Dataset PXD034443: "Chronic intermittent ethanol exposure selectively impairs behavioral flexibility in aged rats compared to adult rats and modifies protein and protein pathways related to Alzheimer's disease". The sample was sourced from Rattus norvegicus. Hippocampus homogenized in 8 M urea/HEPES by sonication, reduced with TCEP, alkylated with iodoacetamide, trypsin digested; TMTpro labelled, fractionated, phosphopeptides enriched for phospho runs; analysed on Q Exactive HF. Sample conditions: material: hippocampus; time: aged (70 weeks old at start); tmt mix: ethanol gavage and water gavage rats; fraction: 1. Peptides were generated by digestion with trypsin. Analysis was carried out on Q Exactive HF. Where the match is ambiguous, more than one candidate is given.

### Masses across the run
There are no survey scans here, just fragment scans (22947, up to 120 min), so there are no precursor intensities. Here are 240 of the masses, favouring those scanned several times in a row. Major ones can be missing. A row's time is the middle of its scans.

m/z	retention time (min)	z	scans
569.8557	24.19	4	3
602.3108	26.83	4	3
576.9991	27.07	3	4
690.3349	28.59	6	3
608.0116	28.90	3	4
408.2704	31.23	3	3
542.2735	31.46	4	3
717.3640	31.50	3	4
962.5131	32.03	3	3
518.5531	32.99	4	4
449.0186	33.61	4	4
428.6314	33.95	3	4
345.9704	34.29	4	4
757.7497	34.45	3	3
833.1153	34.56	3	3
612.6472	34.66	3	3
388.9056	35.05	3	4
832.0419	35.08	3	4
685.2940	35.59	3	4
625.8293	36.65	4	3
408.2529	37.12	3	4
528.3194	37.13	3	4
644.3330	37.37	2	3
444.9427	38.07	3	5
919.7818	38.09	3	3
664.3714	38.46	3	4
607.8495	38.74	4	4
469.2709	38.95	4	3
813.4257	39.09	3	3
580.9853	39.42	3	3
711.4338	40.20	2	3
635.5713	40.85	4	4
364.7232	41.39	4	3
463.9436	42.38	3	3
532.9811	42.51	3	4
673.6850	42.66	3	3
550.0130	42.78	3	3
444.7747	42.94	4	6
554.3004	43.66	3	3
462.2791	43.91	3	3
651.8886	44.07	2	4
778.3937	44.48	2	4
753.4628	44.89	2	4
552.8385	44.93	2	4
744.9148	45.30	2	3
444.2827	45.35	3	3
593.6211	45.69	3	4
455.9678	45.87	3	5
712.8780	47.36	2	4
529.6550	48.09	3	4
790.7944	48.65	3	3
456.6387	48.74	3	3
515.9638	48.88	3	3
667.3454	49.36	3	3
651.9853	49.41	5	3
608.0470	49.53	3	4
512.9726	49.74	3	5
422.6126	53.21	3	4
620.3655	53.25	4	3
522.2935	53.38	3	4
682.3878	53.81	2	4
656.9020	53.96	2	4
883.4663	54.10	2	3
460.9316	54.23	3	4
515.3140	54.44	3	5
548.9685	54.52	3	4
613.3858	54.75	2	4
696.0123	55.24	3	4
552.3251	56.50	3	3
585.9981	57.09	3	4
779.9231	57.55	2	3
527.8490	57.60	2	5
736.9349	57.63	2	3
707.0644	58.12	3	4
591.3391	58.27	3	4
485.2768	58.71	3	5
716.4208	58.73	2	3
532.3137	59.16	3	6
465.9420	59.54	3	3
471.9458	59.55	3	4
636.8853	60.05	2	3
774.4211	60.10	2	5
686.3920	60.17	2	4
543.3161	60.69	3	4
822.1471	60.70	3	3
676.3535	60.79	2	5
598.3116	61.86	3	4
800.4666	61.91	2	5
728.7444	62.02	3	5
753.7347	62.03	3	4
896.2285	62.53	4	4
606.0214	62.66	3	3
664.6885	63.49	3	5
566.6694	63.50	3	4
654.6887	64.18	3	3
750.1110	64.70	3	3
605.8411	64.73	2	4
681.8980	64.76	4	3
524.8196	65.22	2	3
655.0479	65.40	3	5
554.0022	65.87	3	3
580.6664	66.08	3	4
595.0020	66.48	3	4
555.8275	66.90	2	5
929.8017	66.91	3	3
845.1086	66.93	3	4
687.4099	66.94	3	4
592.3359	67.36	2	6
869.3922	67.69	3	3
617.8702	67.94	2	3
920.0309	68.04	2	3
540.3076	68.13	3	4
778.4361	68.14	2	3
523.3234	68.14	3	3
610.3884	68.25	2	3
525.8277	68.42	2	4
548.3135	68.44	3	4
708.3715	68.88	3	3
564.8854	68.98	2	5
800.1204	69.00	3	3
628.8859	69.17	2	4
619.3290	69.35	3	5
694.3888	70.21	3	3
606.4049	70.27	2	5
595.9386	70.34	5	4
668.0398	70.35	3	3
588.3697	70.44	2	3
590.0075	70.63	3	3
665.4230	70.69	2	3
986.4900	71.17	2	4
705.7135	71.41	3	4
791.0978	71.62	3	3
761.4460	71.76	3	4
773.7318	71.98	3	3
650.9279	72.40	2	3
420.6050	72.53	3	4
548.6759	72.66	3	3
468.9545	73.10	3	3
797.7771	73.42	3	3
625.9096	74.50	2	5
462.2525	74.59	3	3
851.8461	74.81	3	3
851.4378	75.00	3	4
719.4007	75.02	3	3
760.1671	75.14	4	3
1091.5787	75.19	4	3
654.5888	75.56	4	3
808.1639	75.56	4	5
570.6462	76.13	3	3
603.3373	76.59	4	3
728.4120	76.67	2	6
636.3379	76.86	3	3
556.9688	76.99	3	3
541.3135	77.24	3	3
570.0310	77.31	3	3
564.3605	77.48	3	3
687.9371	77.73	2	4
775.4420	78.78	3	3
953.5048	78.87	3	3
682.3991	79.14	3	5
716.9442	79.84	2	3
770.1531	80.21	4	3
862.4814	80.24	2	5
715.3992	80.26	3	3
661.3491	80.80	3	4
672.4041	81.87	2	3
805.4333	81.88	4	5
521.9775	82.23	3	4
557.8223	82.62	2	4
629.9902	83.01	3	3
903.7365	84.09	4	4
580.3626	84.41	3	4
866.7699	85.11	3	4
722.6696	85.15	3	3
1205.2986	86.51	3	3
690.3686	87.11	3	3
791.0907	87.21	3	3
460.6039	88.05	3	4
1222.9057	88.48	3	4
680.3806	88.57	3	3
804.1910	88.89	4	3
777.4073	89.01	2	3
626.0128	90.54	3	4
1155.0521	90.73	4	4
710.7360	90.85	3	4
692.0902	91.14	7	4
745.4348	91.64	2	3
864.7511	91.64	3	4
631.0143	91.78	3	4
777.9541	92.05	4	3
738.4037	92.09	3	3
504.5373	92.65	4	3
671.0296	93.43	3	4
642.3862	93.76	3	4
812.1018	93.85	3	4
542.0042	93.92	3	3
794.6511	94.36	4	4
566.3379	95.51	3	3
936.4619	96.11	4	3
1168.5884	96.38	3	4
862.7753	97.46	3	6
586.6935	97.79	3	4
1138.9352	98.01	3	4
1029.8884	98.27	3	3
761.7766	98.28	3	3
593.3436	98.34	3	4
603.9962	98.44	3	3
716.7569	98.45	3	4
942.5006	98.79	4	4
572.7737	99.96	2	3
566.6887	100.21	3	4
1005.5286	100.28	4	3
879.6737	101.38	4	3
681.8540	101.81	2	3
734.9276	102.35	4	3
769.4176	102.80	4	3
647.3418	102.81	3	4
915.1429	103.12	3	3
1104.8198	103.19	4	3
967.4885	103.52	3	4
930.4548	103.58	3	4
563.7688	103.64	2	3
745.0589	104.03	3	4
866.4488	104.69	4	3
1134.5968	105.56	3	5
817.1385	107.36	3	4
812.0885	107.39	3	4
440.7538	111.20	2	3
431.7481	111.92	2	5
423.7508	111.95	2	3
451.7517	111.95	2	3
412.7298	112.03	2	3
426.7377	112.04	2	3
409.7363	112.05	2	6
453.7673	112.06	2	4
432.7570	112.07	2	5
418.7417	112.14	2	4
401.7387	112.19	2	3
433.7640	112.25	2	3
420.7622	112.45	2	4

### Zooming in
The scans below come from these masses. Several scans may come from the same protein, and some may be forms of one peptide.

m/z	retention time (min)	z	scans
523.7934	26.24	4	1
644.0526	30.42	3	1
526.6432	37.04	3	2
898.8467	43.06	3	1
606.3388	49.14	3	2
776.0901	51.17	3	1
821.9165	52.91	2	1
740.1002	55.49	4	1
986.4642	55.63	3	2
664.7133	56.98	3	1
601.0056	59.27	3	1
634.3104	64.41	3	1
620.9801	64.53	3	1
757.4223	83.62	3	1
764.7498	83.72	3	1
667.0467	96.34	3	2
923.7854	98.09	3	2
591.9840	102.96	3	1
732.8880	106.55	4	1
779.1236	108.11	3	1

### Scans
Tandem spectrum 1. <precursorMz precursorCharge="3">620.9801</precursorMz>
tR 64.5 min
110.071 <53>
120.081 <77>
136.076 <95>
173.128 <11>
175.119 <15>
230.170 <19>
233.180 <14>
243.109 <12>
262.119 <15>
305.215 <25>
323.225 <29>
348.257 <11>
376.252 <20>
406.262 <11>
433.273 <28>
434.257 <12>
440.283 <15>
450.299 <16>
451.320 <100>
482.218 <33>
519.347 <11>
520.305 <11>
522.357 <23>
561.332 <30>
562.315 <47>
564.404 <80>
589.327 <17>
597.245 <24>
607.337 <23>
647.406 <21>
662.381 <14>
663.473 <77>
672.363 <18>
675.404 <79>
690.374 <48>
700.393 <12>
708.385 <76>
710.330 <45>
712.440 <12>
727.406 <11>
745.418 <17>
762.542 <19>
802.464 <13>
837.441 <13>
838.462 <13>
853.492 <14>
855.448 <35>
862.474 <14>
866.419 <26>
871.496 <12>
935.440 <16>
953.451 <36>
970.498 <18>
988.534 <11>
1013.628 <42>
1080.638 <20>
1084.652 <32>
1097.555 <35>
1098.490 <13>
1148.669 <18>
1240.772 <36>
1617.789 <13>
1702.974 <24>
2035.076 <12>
Best hit: (tmtpro)-AGQTT(-h2o)YSGVIDC(cam)FR (probable, 85%)
Identified fragments:
mz,ion
175.119,y1
482.218,y3
597.245,y4
710.330,y5
866.419,y7
953.451,y8
376.252,b1
433.273,b2
561.332,b3
662.381,b4
745.418,b5
935.440,y8-H2O
727.406,b5-H2O
348.257,a1
120.081,imm. F
136.076,imm. Y
305.215,cleaved tag

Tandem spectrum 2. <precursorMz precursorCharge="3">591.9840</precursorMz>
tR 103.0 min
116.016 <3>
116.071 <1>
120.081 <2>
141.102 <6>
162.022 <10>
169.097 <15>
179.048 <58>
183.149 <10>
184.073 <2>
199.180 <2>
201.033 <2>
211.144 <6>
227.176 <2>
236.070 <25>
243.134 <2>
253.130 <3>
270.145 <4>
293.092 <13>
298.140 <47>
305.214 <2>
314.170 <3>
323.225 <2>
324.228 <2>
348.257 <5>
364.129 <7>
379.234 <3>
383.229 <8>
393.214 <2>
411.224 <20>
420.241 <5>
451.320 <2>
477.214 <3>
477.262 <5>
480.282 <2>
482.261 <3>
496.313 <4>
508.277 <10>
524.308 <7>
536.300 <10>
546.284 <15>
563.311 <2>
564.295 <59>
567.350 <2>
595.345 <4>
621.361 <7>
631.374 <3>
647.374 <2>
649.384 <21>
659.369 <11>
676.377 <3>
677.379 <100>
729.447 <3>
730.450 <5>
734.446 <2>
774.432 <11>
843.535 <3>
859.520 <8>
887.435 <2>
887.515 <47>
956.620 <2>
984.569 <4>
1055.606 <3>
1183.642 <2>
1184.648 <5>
Best hit: (tmtpro)-DGSIPLPAEILAGGC(cam) (secure, 99%)
Identified fragments:
mz,ion
179.048,y1
236.070,y2
293.092,y3
364.129,y4
477.214,y5
887.435,y9
420.241,b1
477.262,b2
564.295,b3
677.379,b4
774.432,b5
887.515,b6
984.569,b7
1055.606,b8
1184.648,b9
546.284,b3-H2O
659.369,b4-H2O
536.300,a3
649.384,a4
859.520,a6
141.102,internal PA-CO
169.097,internal PA
183.149,internal IP-CO
199.180,internal IL-CO
211.144,internal IP
227.176,internal IL
243.134,internal EI
298.140,internal PAE
314.170,internal AEI
324.228,internal IPL
379.234,internal PLPA
411.224,internal LPAE
508.277,internal PLPAE
524.308,internal PAEIL
595.345,internal PAEILA
621.361,internal PLPAEI
305.214,cleaved tag

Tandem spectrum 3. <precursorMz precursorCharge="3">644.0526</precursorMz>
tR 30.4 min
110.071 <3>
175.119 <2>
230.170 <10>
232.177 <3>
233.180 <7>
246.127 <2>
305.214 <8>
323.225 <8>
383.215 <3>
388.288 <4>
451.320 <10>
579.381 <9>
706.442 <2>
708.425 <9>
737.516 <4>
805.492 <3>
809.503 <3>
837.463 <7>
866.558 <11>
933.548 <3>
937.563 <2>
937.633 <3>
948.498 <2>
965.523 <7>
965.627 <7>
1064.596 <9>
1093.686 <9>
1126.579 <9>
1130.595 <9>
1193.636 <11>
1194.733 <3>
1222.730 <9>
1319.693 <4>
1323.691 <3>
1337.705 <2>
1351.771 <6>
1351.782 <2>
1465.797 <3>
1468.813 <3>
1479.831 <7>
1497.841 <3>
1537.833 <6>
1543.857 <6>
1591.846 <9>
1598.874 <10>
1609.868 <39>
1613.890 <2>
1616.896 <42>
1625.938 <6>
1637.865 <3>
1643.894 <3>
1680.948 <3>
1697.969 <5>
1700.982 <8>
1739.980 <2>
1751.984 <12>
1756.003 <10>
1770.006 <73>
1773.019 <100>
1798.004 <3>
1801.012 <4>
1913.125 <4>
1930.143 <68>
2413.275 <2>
Best hit: (tmtpro)-K(tmtpro)EVQEEQK(tmtpro) (secure, 99%)
Identified fragments:
mz,ion
451.320,y1
579.381,y2
708.425,y3
837.463,y4
965.523,y5
1064.596,y6
1193.636,y7
737.516,b1
866.558,b2
965.627,b3
1093.686,b4
1222.730,b5
1351.771,b6
1479.831,b7
948.498,y5-NH3
937.633,a3
1194.733,a5
1930.143,p
305.214,cleaved tag

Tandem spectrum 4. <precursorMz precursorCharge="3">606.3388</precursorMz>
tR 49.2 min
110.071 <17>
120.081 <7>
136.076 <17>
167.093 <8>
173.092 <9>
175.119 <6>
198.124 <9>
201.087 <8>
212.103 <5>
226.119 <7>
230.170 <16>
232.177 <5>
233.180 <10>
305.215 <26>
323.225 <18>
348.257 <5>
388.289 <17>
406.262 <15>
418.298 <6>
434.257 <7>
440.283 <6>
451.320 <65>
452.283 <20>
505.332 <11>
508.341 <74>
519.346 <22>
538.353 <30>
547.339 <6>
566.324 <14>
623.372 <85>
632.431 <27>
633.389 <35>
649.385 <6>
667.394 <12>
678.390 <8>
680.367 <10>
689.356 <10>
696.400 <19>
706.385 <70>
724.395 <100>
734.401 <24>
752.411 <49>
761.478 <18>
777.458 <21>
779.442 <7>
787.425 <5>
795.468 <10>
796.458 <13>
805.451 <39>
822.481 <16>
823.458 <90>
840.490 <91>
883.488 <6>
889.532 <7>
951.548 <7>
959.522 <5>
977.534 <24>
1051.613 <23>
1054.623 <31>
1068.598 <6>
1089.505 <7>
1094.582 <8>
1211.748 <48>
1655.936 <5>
Best hit: (tmtpro)-TLLEQNM(ox)ESK(tmtpro) (secure, 99%)
Identified fragments:
mz,ion
451.320,y1
538.353,y2
667.394,y3
406.262,b1
519.346,b2
632.431,b3
761.478,b4
889.532,b5
649.385,y3-H2O
305.215,cleaved tag

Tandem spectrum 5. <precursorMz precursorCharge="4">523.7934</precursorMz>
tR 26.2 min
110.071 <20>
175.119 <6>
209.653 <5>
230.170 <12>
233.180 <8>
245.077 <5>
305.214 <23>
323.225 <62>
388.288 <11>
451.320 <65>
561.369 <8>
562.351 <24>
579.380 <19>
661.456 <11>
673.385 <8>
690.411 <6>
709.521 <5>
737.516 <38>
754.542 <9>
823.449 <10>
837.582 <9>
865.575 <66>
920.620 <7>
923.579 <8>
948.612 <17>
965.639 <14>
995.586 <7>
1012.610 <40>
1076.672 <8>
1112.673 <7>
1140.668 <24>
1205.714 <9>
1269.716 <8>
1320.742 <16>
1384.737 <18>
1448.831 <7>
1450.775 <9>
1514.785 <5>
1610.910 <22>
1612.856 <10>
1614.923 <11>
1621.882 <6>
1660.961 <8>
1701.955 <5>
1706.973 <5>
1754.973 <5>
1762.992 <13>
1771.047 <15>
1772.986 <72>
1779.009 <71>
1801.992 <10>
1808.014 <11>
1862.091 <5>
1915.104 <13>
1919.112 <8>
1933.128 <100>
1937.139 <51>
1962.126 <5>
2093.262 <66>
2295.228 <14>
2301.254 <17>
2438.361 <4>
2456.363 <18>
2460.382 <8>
Best hit: (tmtpro)-K(tmtpro)QM(ox)QEDEQK(tmtpro) (secure, 99%)
Identified fragments:
mz,ion
451.320,y1
579.380,y2
823.449,y4
737.516,b1
865.575,b2
1012.610,b3
1140.668,b4
1269.716,b5
1384.737,b6
561.369,y2-H2O
562.351,y2-NH3
690.411,y3-H2O
948.612,b3-CH4SO
995.586,b3-NH3
1076.672,b4-CH4SO
1205.714,b5-CH4SO
1320.742,b6-CH4SO
709.521,a1
837.582,a2
1112.673,a4
305.214,cleaved tag

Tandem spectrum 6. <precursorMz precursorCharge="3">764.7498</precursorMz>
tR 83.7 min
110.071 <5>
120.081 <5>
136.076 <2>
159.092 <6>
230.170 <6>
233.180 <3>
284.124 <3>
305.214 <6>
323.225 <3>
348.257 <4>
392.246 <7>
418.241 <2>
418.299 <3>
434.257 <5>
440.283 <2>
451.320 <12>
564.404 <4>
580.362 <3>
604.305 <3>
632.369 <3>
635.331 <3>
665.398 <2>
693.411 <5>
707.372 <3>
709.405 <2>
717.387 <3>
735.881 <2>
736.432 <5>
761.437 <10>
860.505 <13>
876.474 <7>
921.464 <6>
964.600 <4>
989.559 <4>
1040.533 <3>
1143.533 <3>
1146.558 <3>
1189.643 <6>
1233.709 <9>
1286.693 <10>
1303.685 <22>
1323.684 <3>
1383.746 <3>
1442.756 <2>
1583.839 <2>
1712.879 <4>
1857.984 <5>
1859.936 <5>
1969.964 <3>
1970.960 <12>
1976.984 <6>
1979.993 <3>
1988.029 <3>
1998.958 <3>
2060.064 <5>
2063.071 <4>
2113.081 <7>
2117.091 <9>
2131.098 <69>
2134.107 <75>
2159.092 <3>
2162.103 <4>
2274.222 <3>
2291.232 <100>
Best hit: unassigned

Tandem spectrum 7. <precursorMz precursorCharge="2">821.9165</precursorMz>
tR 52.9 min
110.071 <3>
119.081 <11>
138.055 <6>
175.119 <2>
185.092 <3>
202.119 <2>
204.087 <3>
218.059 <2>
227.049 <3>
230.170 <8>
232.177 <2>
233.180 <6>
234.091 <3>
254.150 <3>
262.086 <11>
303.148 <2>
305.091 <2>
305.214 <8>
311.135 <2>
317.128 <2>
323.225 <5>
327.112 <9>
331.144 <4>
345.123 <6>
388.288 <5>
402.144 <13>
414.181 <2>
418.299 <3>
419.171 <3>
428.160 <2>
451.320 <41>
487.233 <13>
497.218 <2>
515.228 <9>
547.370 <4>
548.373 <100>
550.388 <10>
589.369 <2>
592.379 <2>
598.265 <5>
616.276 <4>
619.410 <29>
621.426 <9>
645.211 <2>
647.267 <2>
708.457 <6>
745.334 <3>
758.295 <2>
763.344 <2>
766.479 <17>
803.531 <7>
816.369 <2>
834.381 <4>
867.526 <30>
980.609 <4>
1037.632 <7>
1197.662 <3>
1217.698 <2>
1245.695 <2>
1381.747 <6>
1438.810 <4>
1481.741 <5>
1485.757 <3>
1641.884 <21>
Best hit: TC(cam)PSC(cam)GITFAPK(tmtpro) (secure, 99%)
Identified fragments:
mz,ion
451.320,y1
548.373,y2
619.410,y3
766.479,y4
867.526,y5
980.609,y6
1037.632,y7
1197.662,y8
1381.747,y10
262.086,b2
428.160,b4-H2O
645.211,b6-H2O
758.295,b7-H2O
234.091,a2
331.144,a3
185.092,internal PS
218.059,internal C(cam)G
305.091,internal SC(cam)G
327.112,internal C(cam)PS-H2O
345.123,internal C(cam)PS
402.144,internal PSC(cam)G
515.228,internal PSC(cam)GI
616.276,internal PSC(cam)GIT
305.214,cleaved tag

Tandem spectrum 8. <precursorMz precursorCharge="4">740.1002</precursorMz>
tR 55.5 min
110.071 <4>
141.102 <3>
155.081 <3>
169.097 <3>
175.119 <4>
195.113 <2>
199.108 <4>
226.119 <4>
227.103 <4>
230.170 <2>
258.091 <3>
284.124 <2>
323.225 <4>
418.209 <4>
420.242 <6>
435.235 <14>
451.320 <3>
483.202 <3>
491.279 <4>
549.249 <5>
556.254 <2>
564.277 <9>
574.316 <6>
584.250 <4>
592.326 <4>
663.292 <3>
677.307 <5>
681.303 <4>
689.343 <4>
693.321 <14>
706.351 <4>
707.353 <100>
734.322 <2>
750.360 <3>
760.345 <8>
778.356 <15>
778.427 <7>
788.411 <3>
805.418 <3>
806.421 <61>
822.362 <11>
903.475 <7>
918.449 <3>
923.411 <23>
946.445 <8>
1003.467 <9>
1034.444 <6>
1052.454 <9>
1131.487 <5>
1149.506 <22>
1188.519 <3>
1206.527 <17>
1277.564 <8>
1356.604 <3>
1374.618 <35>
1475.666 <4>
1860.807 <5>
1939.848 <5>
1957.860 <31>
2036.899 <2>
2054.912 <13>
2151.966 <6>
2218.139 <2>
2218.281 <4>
Best hit: (tmtpro)-DATDVPPPPC(cam)QTPAGPETEEEPYR (secure, 99%)
Identified fragments:
mz,ion
175.119,y1
435.235,y3
564.277,y4
693.321,y5
822.362,y6
923.411,y7
1052.454,y8
1149.506,y9
1206.527,y10
1277.564,y11
1374.618,y12
1475.666,y13
1860.807,y16
1957.860,y17
2054.912,y18
2151.966,y19
420.242,b1
491.279,b2
592.326,b3
707.353,b4
806.421,b5
903.475,b6
418.209,y3-NH3
1034.444,y8-H2O
1131.487,y9-H2O
1188.519,y10-H2O
1356.604,y12-H2O
1939.848,y17-H2O
2036.899,y18-H2O
574.316,b3-H2O
689.343,b4-H2O
788.411,b5-H2O
778.427,a5
141.102,internal PA-CO
155.081,internal GP
169.097,internal PA
195.113,internal PP
199.108,internal TP
226.119,internal PAG
227.103,internal PE
258.091,internal PC(cam)
284.124,internal GPE
483.202,internal PPC(cam)Q
549.249,internal PPPPC(cam)
584.250,internal PPC(cam)QT
677.307,internal PPPPC(cam)Q
681.303,internal PPPC(cam)QT

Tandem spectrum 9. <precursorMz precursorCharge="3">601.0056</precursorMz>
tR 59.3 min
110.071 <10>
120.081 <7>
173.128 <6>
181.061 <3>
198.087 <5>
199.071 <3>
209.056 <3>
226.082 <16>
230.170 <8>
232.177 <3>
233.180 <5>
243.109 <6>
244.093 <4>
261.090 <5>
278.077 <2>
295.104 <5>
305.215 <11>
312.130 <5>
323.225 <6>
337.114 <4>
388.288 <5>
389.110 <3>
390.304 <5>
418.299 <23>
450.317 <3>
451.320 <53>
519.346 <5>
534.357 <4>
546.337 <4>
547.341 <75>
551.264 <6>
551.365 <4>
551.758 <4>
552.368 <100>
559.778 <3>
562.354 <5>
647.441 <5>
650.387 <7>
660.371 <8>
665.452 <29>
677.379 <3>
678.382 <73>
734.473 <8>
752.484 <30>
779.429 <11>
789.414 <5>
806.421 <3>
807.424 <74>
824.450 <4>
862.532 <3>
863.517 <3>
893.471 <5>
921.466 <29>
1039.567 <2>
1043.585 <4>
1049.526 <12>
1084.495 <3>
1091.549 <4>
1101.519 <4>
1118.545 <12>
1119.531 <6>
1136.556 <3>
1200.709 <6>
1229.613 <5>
Best hit: (tmtpro)-LEMENQSLTK(tmtpro) (secure, 99%)
Identified fragments:
mz,ion
451.320,y1
552.368,y2
665.452,y3
752.484,y4
418.299,b1
547.341,b2
678.382,b3
807.424,b4
921.466,b5
1049.526,b6
1136.556,b7
534.357,y2-H2O
647.441,y3-H2O
734.473,y4-H2O
862.532,y5-H2O
863.517,y5-NH3
660.371,b3-H2O
789.414,b4-H2O
1118.545,b7-H2O
1119.531,b7-NH3
390.304,a1
519.346,a2
650.387,a3
779.429,a4
893.471,a5
226.082,internal EN-H2O
243.109,internal NQ
244.093,internal EN
261.090,internal EM
305.215,cleaved tag

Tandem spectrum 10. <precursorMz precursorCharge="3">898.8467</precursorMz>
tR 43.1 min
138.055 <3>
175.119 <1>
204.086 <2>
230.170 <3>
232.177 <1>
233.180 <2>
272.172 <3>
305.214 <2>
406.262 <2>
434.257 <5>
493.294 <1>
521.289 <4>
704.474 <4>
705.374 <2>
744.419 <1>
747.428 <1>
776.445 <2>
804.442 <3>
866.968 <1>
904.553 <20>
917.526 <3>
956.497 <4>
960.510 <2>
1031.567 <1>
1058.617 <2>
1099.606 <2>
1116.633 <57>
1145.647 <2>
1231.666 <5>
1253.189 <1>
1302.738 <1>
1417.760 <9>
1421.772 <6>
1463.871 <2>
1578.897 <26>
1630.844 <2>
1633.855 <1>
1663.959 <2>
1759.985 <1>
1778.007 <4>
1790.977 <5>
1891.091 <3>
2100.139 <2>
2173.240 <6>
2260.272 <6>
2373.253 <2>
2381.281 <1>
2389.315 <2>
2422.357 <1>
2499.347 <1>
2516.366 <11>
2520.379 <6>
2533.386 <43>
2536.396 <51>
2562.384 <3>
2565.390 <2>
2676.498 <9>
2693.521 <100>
Best hit: (tmtpro)-ESPSVLNK(tmtpro)DPDAEK(tmtpro)PR (secure, 99%)
Identified fragments:
mz,ion
175.119,y1
272.172,y2
704.474,y3
904.553,y5
1116.633,y7
1231.666,y8
1663.959,y9
1778.007,y10
1891.091,y11
434.257,b1
521.289,b2
705.374,b4
804.442,b5
917.526,b6
1031.567,b7
1463.871,b8
1578.897,b9
1790.977,b11
1099.606,y7-NH3
1759.985,y10-H2O
406.262,a1
493.294,a2
776.445,a5
305.214,cleaved tag

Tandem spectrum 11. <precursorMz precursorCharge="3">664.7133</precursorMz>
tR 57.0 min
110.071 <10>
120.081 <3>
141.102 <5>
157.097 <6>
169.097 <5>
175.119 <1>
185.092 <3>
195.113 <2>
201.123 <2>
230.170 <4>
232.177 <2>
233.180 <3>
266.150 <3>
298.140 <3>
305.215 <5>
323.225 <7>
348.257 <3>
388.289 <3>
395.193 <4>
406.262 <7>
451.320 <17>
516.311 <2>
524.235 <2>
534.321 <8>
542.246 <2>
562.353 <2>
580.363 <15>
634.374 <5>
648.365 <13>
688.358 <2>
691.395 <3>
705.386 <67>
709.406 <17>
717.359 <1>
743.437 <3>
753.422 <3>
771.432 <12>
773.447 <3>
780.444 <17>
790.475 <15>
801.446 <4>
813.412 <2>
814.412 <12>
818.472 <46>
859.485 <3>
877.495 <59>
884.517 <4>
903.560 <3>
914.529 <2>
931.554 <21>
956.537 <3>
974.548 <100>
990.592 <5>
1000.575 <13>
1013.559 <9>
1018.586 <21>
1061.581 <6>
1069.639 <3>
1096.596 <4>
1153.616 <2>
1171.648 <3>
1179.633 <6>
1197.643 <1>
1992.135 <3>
Best hit: (tmtpro)-TQNGLLSPPAEEK(tmtpro) (secure, 99%)
Identified fragments:
mz,ion
451.320,y1
580.363,y2
709.406,y3
780.444,y4
877.495,y5
974.548,y6
1061.581,y7
406.262,b1
534.321,b2
648.365,b3
705.386,b4
818.472,b5
931.554,b6
1018.586,b7
562.353,y2-H2O
691.395,y3-H2O
859.485,y5-H2O
956.537,y6-H2O
516.311,b2-H2O
688.358,b4-NH3
801.446,b5-NH3
914.529,b6-NH3
1000.575,b7-H2O
790.475,a5
903.560,a6
990.592,a7
1992.135,p
141.102,internal PA-CO
157.097,internal SP-CO
169.097,internal PA
185.092,internal SP
195.113,internal PP
201.123,internal LS
266.150,internal PPA
298.140,internal PAE
395.193,internal PPAE
524.235,internal PPAEE
305.215,cleaved tag

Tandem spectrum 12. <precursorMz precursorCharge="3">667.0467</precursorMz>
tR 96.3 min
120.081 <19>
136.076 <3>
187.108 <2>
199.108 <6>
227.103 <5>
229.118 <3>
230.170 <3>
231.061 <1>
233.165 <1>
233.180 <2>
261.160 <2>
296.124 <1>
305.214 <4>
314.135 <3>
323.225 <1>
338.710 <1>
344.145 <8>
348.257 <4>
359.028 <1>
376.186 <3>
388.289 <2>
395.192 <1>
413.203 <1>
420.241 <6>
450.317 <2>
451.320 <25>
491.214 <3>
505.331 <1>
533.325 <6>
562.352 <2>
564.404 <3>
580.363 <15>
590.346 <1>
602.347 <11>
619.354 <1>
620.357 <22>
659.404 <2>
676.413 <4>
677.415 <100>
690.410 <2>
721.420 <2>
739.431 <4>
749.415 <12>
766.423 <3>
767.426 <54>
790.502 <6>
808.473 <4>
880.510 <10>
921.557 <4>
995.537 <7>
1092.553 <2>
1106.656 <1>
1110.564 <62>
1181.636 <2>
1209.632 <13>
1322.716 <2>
Best hit: (tmtpro)-DLSFLDDVIPEK(tmtpro) (secure, 99%)
Identified fragments:
mz,ion
451.320,y1
580.363,y2
677.415,y3
790.502,y4
420.241,b1
533.325,b2
620.357,b3
767.426,b4
880.510,b5
995.537,b6
1110.564,b7
1209.632,b8
1322.716,b9
562.352,y2-H2O
659.404,y3-H2O
602.347,b3-H2O
749.415,b4-H2O
1092.553,b7-H2O
505.331,a2
739.431,a4
1181.636,a8
199.108,internal PE-CO
227.103,internal PE
229.118,internal LD
231.061,internal DD
233.165,internal FL-CO
261.160,internal FL
344.145,internal LDD
376.186,internal FLD
491.214,internal FLDD
120.081,imm. F
305.214,cleaved tag

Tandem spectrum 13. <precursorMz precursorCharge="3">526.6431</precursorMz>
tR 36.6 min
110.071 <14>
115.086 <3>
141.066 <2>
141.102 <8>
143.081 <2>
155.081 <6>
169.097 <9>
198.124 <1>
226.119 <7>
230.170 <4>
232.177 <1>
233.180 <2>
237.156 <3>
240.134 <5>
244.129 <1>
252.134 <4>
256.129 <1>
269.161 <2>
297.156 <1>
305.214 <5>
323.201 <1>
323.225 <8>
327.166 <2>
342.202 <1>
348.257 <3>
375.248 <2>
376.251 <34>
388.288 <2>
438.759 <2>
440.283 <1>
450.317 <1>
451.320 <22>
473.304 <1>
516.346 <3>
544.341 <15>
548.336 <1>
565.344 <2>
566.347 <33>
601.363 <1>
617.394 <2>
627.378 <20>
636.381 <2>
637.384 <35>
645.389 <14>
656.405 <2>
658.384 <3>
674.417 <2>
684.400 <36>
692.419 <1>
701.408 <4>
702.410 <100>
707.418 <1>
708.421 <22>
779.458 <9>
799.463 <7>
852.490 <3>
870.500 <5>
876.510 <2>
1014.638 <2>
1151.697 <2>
Best hit: (tmtpro)-APATGPAAADK(tmtpro) (secure, 99%)
Identified fragments:
mz,ion
451.320,y1
566.347,y2
637.384,y3
708.421,y4
779.458,y5
876.510,y6
438.759,y6^2
376.251,b1
473.304,b2
544.341,b3
645.389,b4
702.410,b5
799.463,b6
870.500,b7
548.336,y2-H2O
627.378,b4-H2O
684.400,b5-H2O
852.490,b7-H2O
348.257,a1
516.346,a3
617.394,a4
674.417,a5
115.086,internal AA-CO
141.102,internal PA-CO
143.081,internal AA
155.081,internal GP
169.097,internal PA
226.119,internal GPA
240.134,internal PAA
256.129,internal TGP
297.156,internal GPAA
327.166,internal PATG
305.214,cleaved tag

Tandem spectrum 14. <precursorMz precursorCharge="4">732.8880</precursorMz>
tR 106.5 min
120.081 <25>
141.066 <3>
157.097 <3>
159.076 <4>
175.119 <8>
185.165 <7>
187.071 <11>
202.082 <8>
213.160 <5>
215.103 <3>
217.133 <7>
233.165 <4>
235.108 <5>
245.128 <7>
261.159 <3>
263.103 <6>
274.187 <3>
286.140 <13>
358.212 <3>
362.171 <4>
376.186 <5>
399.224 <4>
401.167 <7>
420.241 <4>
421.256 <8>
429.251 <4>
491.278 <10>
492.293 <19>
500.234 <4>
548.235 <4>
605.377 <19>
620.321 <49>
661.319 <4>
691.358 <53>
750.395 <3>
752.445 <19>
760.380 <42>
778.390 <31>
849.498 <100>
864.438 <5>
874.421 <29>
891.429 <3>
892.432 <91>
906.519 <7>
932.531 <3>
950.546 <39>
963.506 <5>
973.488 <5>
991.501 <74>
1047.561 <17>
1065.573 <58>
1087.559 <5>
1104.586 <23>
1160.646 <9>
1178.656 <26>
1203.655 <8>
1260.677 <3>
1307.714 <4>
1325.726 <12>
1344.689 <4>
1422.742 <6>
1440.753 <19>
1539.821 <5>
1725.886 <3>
Best hit: (tmtpro)-DAEASNVLVGEVDFLDTPFIAFVR (secure, 99%)
Identified fragments:
mz,ion
175.119,y1
274.187,y2
421.256,y3
492.293,y4
605.377,y5
752.445,y6
849.498,y7
950.546,y8
1065.573,y9
1178.656,y10
1325.726,y11
1440.753,y12
1539.821,y13
1725.886,y15
420.241,b1
491.278,b2
620.321,b3
691.358,b4
778.390,b5
892.432,b6
991.501,b7
1104.586,b8
1203.655,b9
1260.677,b10
932.531,y8-H2O
1047.561,y9-H2O
1160.646,y10-H2O
1307.714,y11-H2O
1422.742,y12-H2O
760.380,b5-H2O
874.421,b6-H2O
973.488,b7-H2O
1087.559,b8-NH3
750.395,a5
864.438,a6
963.506,a7
141.066,internal AS-H2O
157.097,internal VG
159.076,internal AS
185.165,internal VL-CO
187.071,internal GE
202.082,internal SN
213.160,internal VL
215.103,internal VD
217.133,internal PF-CO
233.165,internal FL-CO
235.108,internal DF-CO
245.128,internal PF
261.159,internal FL
263.103,internal DF
286.140,internal VGE
358.212,internal PFI
362.171,internal VDF
376.186,internal DFL
399.224,internal LVGE
401.167,internal GEVD
429.251,internal PFIA
120.081,imm. F

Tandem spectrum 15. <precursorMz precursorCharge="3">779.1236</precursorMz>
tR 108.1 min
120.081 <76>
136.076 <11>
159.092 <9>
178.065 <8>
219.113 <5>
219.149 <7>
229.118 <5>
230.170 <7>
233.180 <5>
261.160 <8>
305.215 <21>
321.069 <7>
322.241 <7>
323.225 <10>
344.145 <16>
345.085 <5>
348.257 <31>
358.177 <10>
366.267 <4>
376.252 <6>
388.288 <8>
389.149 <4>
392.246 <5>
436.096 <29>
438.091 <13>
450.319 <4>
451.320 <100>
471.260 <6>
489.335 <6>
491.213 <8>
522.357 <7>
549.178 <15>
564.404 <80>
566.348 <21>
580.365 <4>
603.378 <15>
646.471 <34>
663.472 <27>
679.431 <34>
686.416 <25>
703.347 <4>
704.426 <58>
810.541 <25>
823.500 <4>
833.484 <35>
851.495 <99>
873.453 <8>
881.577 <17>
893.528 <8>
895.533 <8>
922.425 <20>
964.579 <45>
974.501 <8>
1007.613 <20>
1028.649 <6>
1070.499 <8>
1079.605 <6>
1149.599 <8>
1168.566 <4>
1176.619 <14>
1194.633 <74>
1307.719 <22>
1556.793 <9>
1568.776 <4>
Best hit: (tmtpro)-ALNTFIDDLFAFVIK(tmtpro) (secure, 99%)
Identified fragments:
mz,ion
451.320,y1
564.404,y2
663.472,y3
810.541,y4
881.577,y5
1028.649,y6
376.252,b1
489.335,b2
603.378,b3
704.426,b4
851.495,b5
964.579,b6
1079.605,b7
1194.633,b8
1307.719,b9
686.416,b4-H2O
833.484,b5-H2O
1176.619,b8-H2O
348.257,a1
823.500,a5
219.113,internal FA
229.118,internal ID
261.160,internal FI
344.145,internal IDD
491.213,internal FIDD
120.081,imm. F
305.215,cleaved tag

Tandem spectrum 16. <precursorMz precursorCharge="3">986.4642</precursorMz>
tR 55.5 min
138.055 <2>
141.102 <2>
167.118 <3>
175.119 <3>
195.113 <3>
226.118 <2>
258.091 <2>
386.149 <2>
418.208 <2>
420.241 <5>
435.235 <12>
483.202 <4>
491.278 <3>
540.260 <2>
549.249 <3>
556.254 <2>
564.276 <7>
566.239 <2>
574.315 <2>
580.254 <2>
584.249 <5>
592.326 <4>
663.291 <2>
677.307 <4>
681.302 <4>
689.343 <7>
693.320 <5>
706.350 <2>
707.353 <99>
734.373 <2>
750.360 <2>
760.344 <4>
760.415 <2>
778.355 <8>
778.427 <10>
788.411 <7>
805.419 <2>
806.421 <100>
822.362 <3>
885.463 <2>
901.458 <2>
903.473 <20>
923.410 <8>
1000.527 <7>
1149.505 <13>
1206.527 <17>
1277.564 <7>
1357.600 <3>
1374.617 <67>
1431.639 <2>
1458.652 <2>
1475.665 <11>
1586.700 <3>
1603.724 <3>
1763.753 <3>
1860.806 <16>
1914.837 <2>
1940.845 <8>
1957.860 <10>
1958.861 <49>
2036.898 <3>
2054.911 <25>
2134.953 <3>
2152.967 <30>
The same neutral mass as scan 8, in a different charge state and at about the same time. Shared peaks include that scan's y9, y10, y11, y12, y13, y16, y17 and y18.
Best hit: (tmtpro)-DATDVPPPPC(cam)QTPAGPETEEEPYR (secure, 99%)
Identified fragments:
mz,ion
175.119,y1
435.235,y3
564.276,y4
693.320,y5
822.362,y6
923.410,y7
1149.505,y9
1206.527,y10
1277.564,y11
1374.617,y12
1475.665,y13
1603.724,y14
1763.753,y15
1860.806,y16
1957.860,y17
2054.911,y18
420.241,b1
491.278,b2
592.326,b3
707.353,b4
806.421,b5
903.473,b6
1000.527,b7
418.208,y3-NH3
1357.600,y12-NH3
1586.700,y14-NH3
1940.845,y17-NH3
2036.898,y18-H2O
2134.953,y19-NH3
574.315,b3-H2O
689.343,b4-H2O
788.411,b5-H2O
885.463,b6-H2O
778.427,a5
167.118,internal PP-CO
195.113,internal PP
226.118,internal PAG
258.091,internal PC(cam)
386.149,internal PC(cam)Q
483.202,internal PPC(cam)Q
549.249,internal PPPPC(cam)
580.254,internal PPPC(cam)Q
584.249,internal PPC(cam)QT
677.307,internal PPPPC(cam)Q
681.302,internal PPPC(cam)QT

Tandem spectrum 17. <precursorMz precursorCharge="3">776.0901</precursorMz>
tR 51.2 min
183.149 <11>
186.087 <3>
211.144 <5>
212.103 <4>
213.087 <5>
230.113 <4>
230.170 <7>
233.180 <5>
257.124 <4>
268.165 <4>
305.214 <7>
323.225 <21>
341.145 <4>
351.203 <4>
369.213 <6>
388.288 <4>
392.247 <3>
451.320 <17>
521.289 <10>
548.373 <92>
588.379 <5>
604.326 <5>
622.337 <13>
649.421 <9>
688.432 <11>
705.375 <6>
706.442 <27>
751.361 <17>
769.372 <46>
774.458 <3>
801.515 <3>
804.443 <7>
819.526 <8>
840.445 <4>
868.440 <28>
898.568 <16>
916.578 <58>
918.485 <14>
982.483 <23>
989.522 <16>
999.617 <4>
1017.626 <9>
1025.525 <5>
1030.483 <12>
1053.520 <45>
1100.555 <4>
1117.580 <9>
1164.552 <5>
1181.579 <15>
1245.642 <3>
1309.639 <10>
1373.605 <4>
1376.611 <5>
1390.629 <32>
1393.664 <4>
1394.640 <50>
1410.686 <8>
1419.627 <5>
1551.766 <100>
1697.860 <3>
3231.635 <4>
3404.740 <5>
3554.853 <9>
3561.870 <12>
Best hit: (tmtpro)-SETM(ox)VNAQQTPLGTPK(tmtpro) (secure, 99%)
Identified fragments:
mz,ion
451.320,y1
548.373,y2
649.421,y3
706.442,y4
819.526,y5
916.578,y6
1017.626,y7
392.247,b1
521.289,b2
622.337,b3
769.372,b4
868.440,b5
982.483,b6
1053.520,b7
1181.579,b8
1309.639,b9
1410.686,b10
688.432,y4-H2O
801.515,y5-H2O
898.568,y6-H2O
999.617,y7-H2O
604.326,b3-H2O
705.375,b4-CH4SO
751.361,b4-H2O
804.443,b5-CH4SO
918.485,b6-CH4SO
989.522,b7-CH4SO
1117.580,b8-CH4SO
1164.552,b8-NH3
1245.642,b9-CH4SO
1393.664,b10-NH3
840.445,a5
1025.525,a7
183.149,internal PL-CO
186.087,internal NA
211.144,internal PL
212.103,internal QT-H2O
230.113,internal QT
257.124,internal QQ
268.165,internal PLG
369.213,internal TPLG
305.214,cleaved tag

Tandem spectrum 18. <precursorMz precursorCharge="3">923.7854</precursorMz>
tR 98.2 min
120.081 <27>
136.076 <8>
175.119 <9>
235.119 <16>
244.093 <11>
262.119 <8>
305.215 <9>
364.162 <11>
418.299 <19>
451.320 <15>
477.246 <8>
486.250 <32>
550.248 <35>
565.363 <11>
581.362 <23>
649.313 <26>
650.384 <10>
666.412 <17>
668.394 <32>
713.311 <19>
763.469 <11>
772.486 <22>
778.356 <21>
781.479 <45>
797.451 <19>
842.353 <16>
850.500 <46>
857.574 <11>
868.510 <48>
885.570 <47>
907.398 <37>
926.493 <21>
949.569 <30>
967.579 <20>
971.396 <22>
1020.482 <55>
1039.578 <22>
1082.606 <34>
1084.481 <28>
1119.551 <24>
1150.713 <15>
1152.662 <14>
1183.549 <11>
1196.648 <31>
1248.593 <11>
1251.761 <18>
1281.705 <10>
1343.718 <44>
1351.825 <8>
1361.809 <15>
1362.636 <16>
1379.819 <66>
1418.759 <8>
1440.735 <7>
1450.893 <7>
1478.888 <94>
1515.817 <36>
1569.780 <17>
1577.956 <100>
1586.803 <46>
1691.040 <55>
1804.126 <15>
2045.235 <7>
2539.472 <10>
Best hit: (tmtpro)-LYSLSVDNFNEVLEEYPM(ox)MR (uncertain, 50%) or (tmtpro)-LYSLSVDNFNEVLEEYPMM(ox)R (uncertain, 45%)
The site of the modification is ambiguous.
Identified fragments (best match):
mz,ion
175.119,y1
550.248,y4
713.311,y5
842.353,y6
971.396,y7
1084.481,y8
1183.549,y9
418.299,b1
581.362,b2
668.394,b3
781.479,b4
868.510,b5
967.579,b6
1082.606,b7
1196.648,b8
1343.718,b9
1586.803,b11
486.250,y4-CH4SO
649.313,y5-CH4SO
907.398,y7-CH4SO
1020.482,y8-CH4SO
1119.551,y9-CH4SO
1248.593,y10-CH4SO
1362.636,y11-CH4SO
778.356,y12-H2O^2
650.384,b3-H2O
763.469,b4-H2O
850.500,b5-H2O
949.569,b6-H2O
1440.735,b10-NH3
1569.780,b11-NH3
244.093,internal NE
262.119,internal NF
120.081,imm. F
136.076,imm. Y
305.215,cleaved tag

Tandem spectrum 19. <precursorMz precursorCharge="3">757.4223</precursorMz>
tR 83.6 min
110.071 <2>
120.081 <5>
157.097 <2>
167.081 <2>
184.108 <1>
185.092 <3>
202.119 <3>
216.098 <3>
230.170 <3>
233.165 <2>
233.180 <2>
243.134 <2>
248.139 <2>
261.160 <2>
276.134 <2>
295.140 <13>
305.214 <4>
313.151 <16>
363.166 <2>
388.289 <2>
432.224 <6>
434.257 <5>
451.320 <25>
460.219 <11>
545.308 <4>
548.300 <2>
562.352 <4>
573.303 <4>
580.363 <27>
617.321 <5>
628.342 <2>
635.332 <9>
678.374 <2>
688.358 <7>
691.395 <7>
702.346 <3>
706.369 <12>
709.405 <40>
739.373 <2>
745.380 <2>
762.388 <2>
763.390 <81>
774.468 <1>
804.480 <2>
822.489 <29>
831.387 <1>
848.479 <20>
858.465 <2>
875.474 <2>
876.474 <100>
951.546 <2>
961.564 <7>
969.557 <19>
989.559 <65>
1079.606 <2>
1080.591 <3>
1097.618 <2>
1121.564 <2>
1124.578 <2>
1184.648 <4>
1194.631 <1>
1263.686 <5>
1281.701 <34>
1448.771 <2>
Best hit: (tmtpro)-EGGSAGLIPSQFLEEK(tmtpro) (secure, 99%)
Identified fragments:
mz,ion
451.320,y1
580.363,y2
709.405,y3
822.489,y4
969.557,y5
1097.618,y6
1184.648,y7
1281.701,y8
434.257,b1
548.300,b3
635.332,b4
706.369,b5
763.390,b6
876.474,b7
989.559,b8
1448.771,b12
562.352,y2-H2O
691.395,y3-H2O
804.480,y4-H2O
951.546,y5-H2O
1079.606,y6-H2O
1080.591,y6-NH3
1263.686,y8-H2O
617.321,b4-H2O
688.358,b5-H2O
745.380,b6-H2O
858.465,b7-H2O
678.374,a5
848.479,a7
961.564,a8
157.097,internal PS-CO
167.081,internal PS-H2O
185.092,internal PS
216.098,internal SQ
233.165,internal FL-CO
243.134,internal LE
248.139,internal QF-CO
261.160,internal FL
276.134,internal QF
295.140,internal PSQ-H2O
313.151,internal PSQ
363.166,internal SQF
460.219,internal PSQF
573.303,internal PSQFL
702.346,internal PSQFLE
120.081,imm. F
305.214,cleaved tag

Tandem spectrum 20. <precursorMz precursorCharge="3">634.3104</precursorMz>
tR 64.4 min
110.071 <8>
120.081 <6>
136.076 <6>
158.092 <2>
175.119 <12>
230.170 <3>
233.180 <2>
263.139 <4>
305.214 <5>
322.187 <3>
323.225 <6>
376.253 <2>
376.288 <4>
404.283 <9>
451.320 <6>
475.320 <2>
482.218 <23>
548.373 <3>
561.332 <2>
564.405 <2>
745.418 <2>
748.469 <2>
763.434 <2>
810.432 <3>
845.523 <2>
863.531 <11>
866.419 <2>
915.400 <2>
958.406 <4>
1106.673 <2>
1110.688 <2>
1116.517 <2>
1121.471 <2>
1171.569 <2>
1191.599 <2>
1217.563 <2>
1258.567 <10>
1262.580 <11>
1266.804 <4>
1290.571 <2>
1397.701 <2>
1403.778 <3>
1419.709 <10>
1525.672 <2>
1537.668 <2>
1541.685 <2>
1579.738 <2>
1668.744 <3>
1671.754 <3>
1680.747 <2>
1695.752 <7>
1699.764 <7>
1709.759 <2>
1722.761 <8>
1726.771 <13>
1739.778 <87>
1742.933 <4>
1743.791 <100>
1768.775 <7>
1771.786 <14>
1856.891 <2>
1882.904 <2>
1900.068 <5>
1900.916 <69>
Best hit: no confident match

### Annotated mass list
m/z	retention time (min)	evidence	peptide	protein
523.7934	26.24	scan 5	(tmtpro)-K(tmtpro)QM(ox)QEDEQK(tmtpro)	Palm
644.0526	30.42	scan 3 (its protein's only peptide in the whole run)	(tmtpro)-K(tmtpro)EVQEEQK(tmtpro)	Nqo1 (rests on one peptide)
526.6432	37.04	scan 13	(tmtpro)-APATGPAAADK(tmtpro)	Hcn1
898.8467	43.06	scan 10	(tmtpro)-ESPSVLNK(tmtpro)DPDAEK(tmtpro)PR	Hcn1
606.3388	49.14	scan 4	(tmtpro)-TLLEQNM(ox)ESK(tmtpro)	Ccdc88a
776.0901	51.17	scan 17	(tmtpro)-SETM(ox)VNAQQTPLGTPK(tmtpro)	Palm
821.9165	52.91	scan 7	TC(cam)PSC(cam)GITFAPK(tmtpro)	Adcy9
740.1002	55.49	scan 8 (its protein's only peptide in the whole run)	(tmtpro)-DATDVPPPPC(cam)QTPAGPETEEEPYR	Mtx1 (rests on one peptide)
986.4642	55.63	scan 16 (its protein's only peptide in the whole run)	(tmtpro)-DATDVPPPPC(cam)QTPAGPETEEEPYR	Mtx1 (rests on one peptide)
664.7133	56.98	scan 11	(tmtpro)-TQNGLLSPPAEEK(tmtpro)	Adcy9
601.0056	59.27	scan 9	(tmtpro)-LEMENQSLTK(tmtpro)	Ccdc88a
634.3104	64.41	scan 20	unassigned	-
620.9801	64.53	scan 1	(tmtpro)-AGQTT(-h2o)YSGVIDC(cam)FR	Slc25a12
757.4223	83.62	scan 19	(tmtpro)-EGGSAGLIPSQFLEEK(tmtpro)	Pals2
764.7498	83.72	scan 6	unassigned	-
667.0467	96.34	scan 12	(tmtpro)-DLSFLDDVIPEK(tmtpro)	Slc4a4
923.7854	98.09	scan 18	(tmtpro)-LYSLSVDNFNEVLEEYPM(ox)MR (site uncertain)	Hcn1 (or a close relative)
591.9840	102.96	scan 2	(tmtpro)-DGSIPLPAEILAGGC(cam)	Slc25a12
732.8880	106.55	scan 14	(tmtpro)-DAEASNVLVGEVDFLDTPFIAFVR	Slc4a4
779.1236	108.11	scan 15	(tmtpro)-ALNTFIDDLFAFVIK(tmtpro)	Clptm1

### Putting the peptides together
- Scans 1 and 2: 2 peptides of Electrogenic aspartate/glutamate antiporter SLC25A12, mitochondrial (Slc25a12, F1LX07). These scans cover residues 420-434 and 551-564 of its 676 residues.
- Scans 4 and 9: 2 peptides of Coiled coil domain containing 88A (Ccdc88a, A0ABK0LW68). These scans cover residues 465-474 and 1340-1349 of its 2016 residues.
- Scans 5 and 17: 2 peptides of Paralemmin-1 (Palm, Q920Q0). These scans cover residues 72-80 and 132-147 of its 383 residues.
- Scans 7 and 11: 2 peptides of Adenylate cyclase type 9 (Adcy9, M0R5U4). These scans cover residues 629-640 and 691-703 of its 1373 residues.
- Scans 10, 13 and 18: 3 peptides of Potassium/sodium hyperpolarization-activated cyclic nucleotide-gated channel 1 (Hcn1, Q9JKB0). These scans cover residues 25-35, 550-569 and 882-897 of its 902 residues. 1 of the peptides could also come from a close relative.
- Scans 12 and 14: 2 peptides of Electrogenic sodium bicarbonate cotransporter 1 (Slc4a4, Q9JI66). These scans cover residues 281-304 and 998-1009 of its 1079 residues.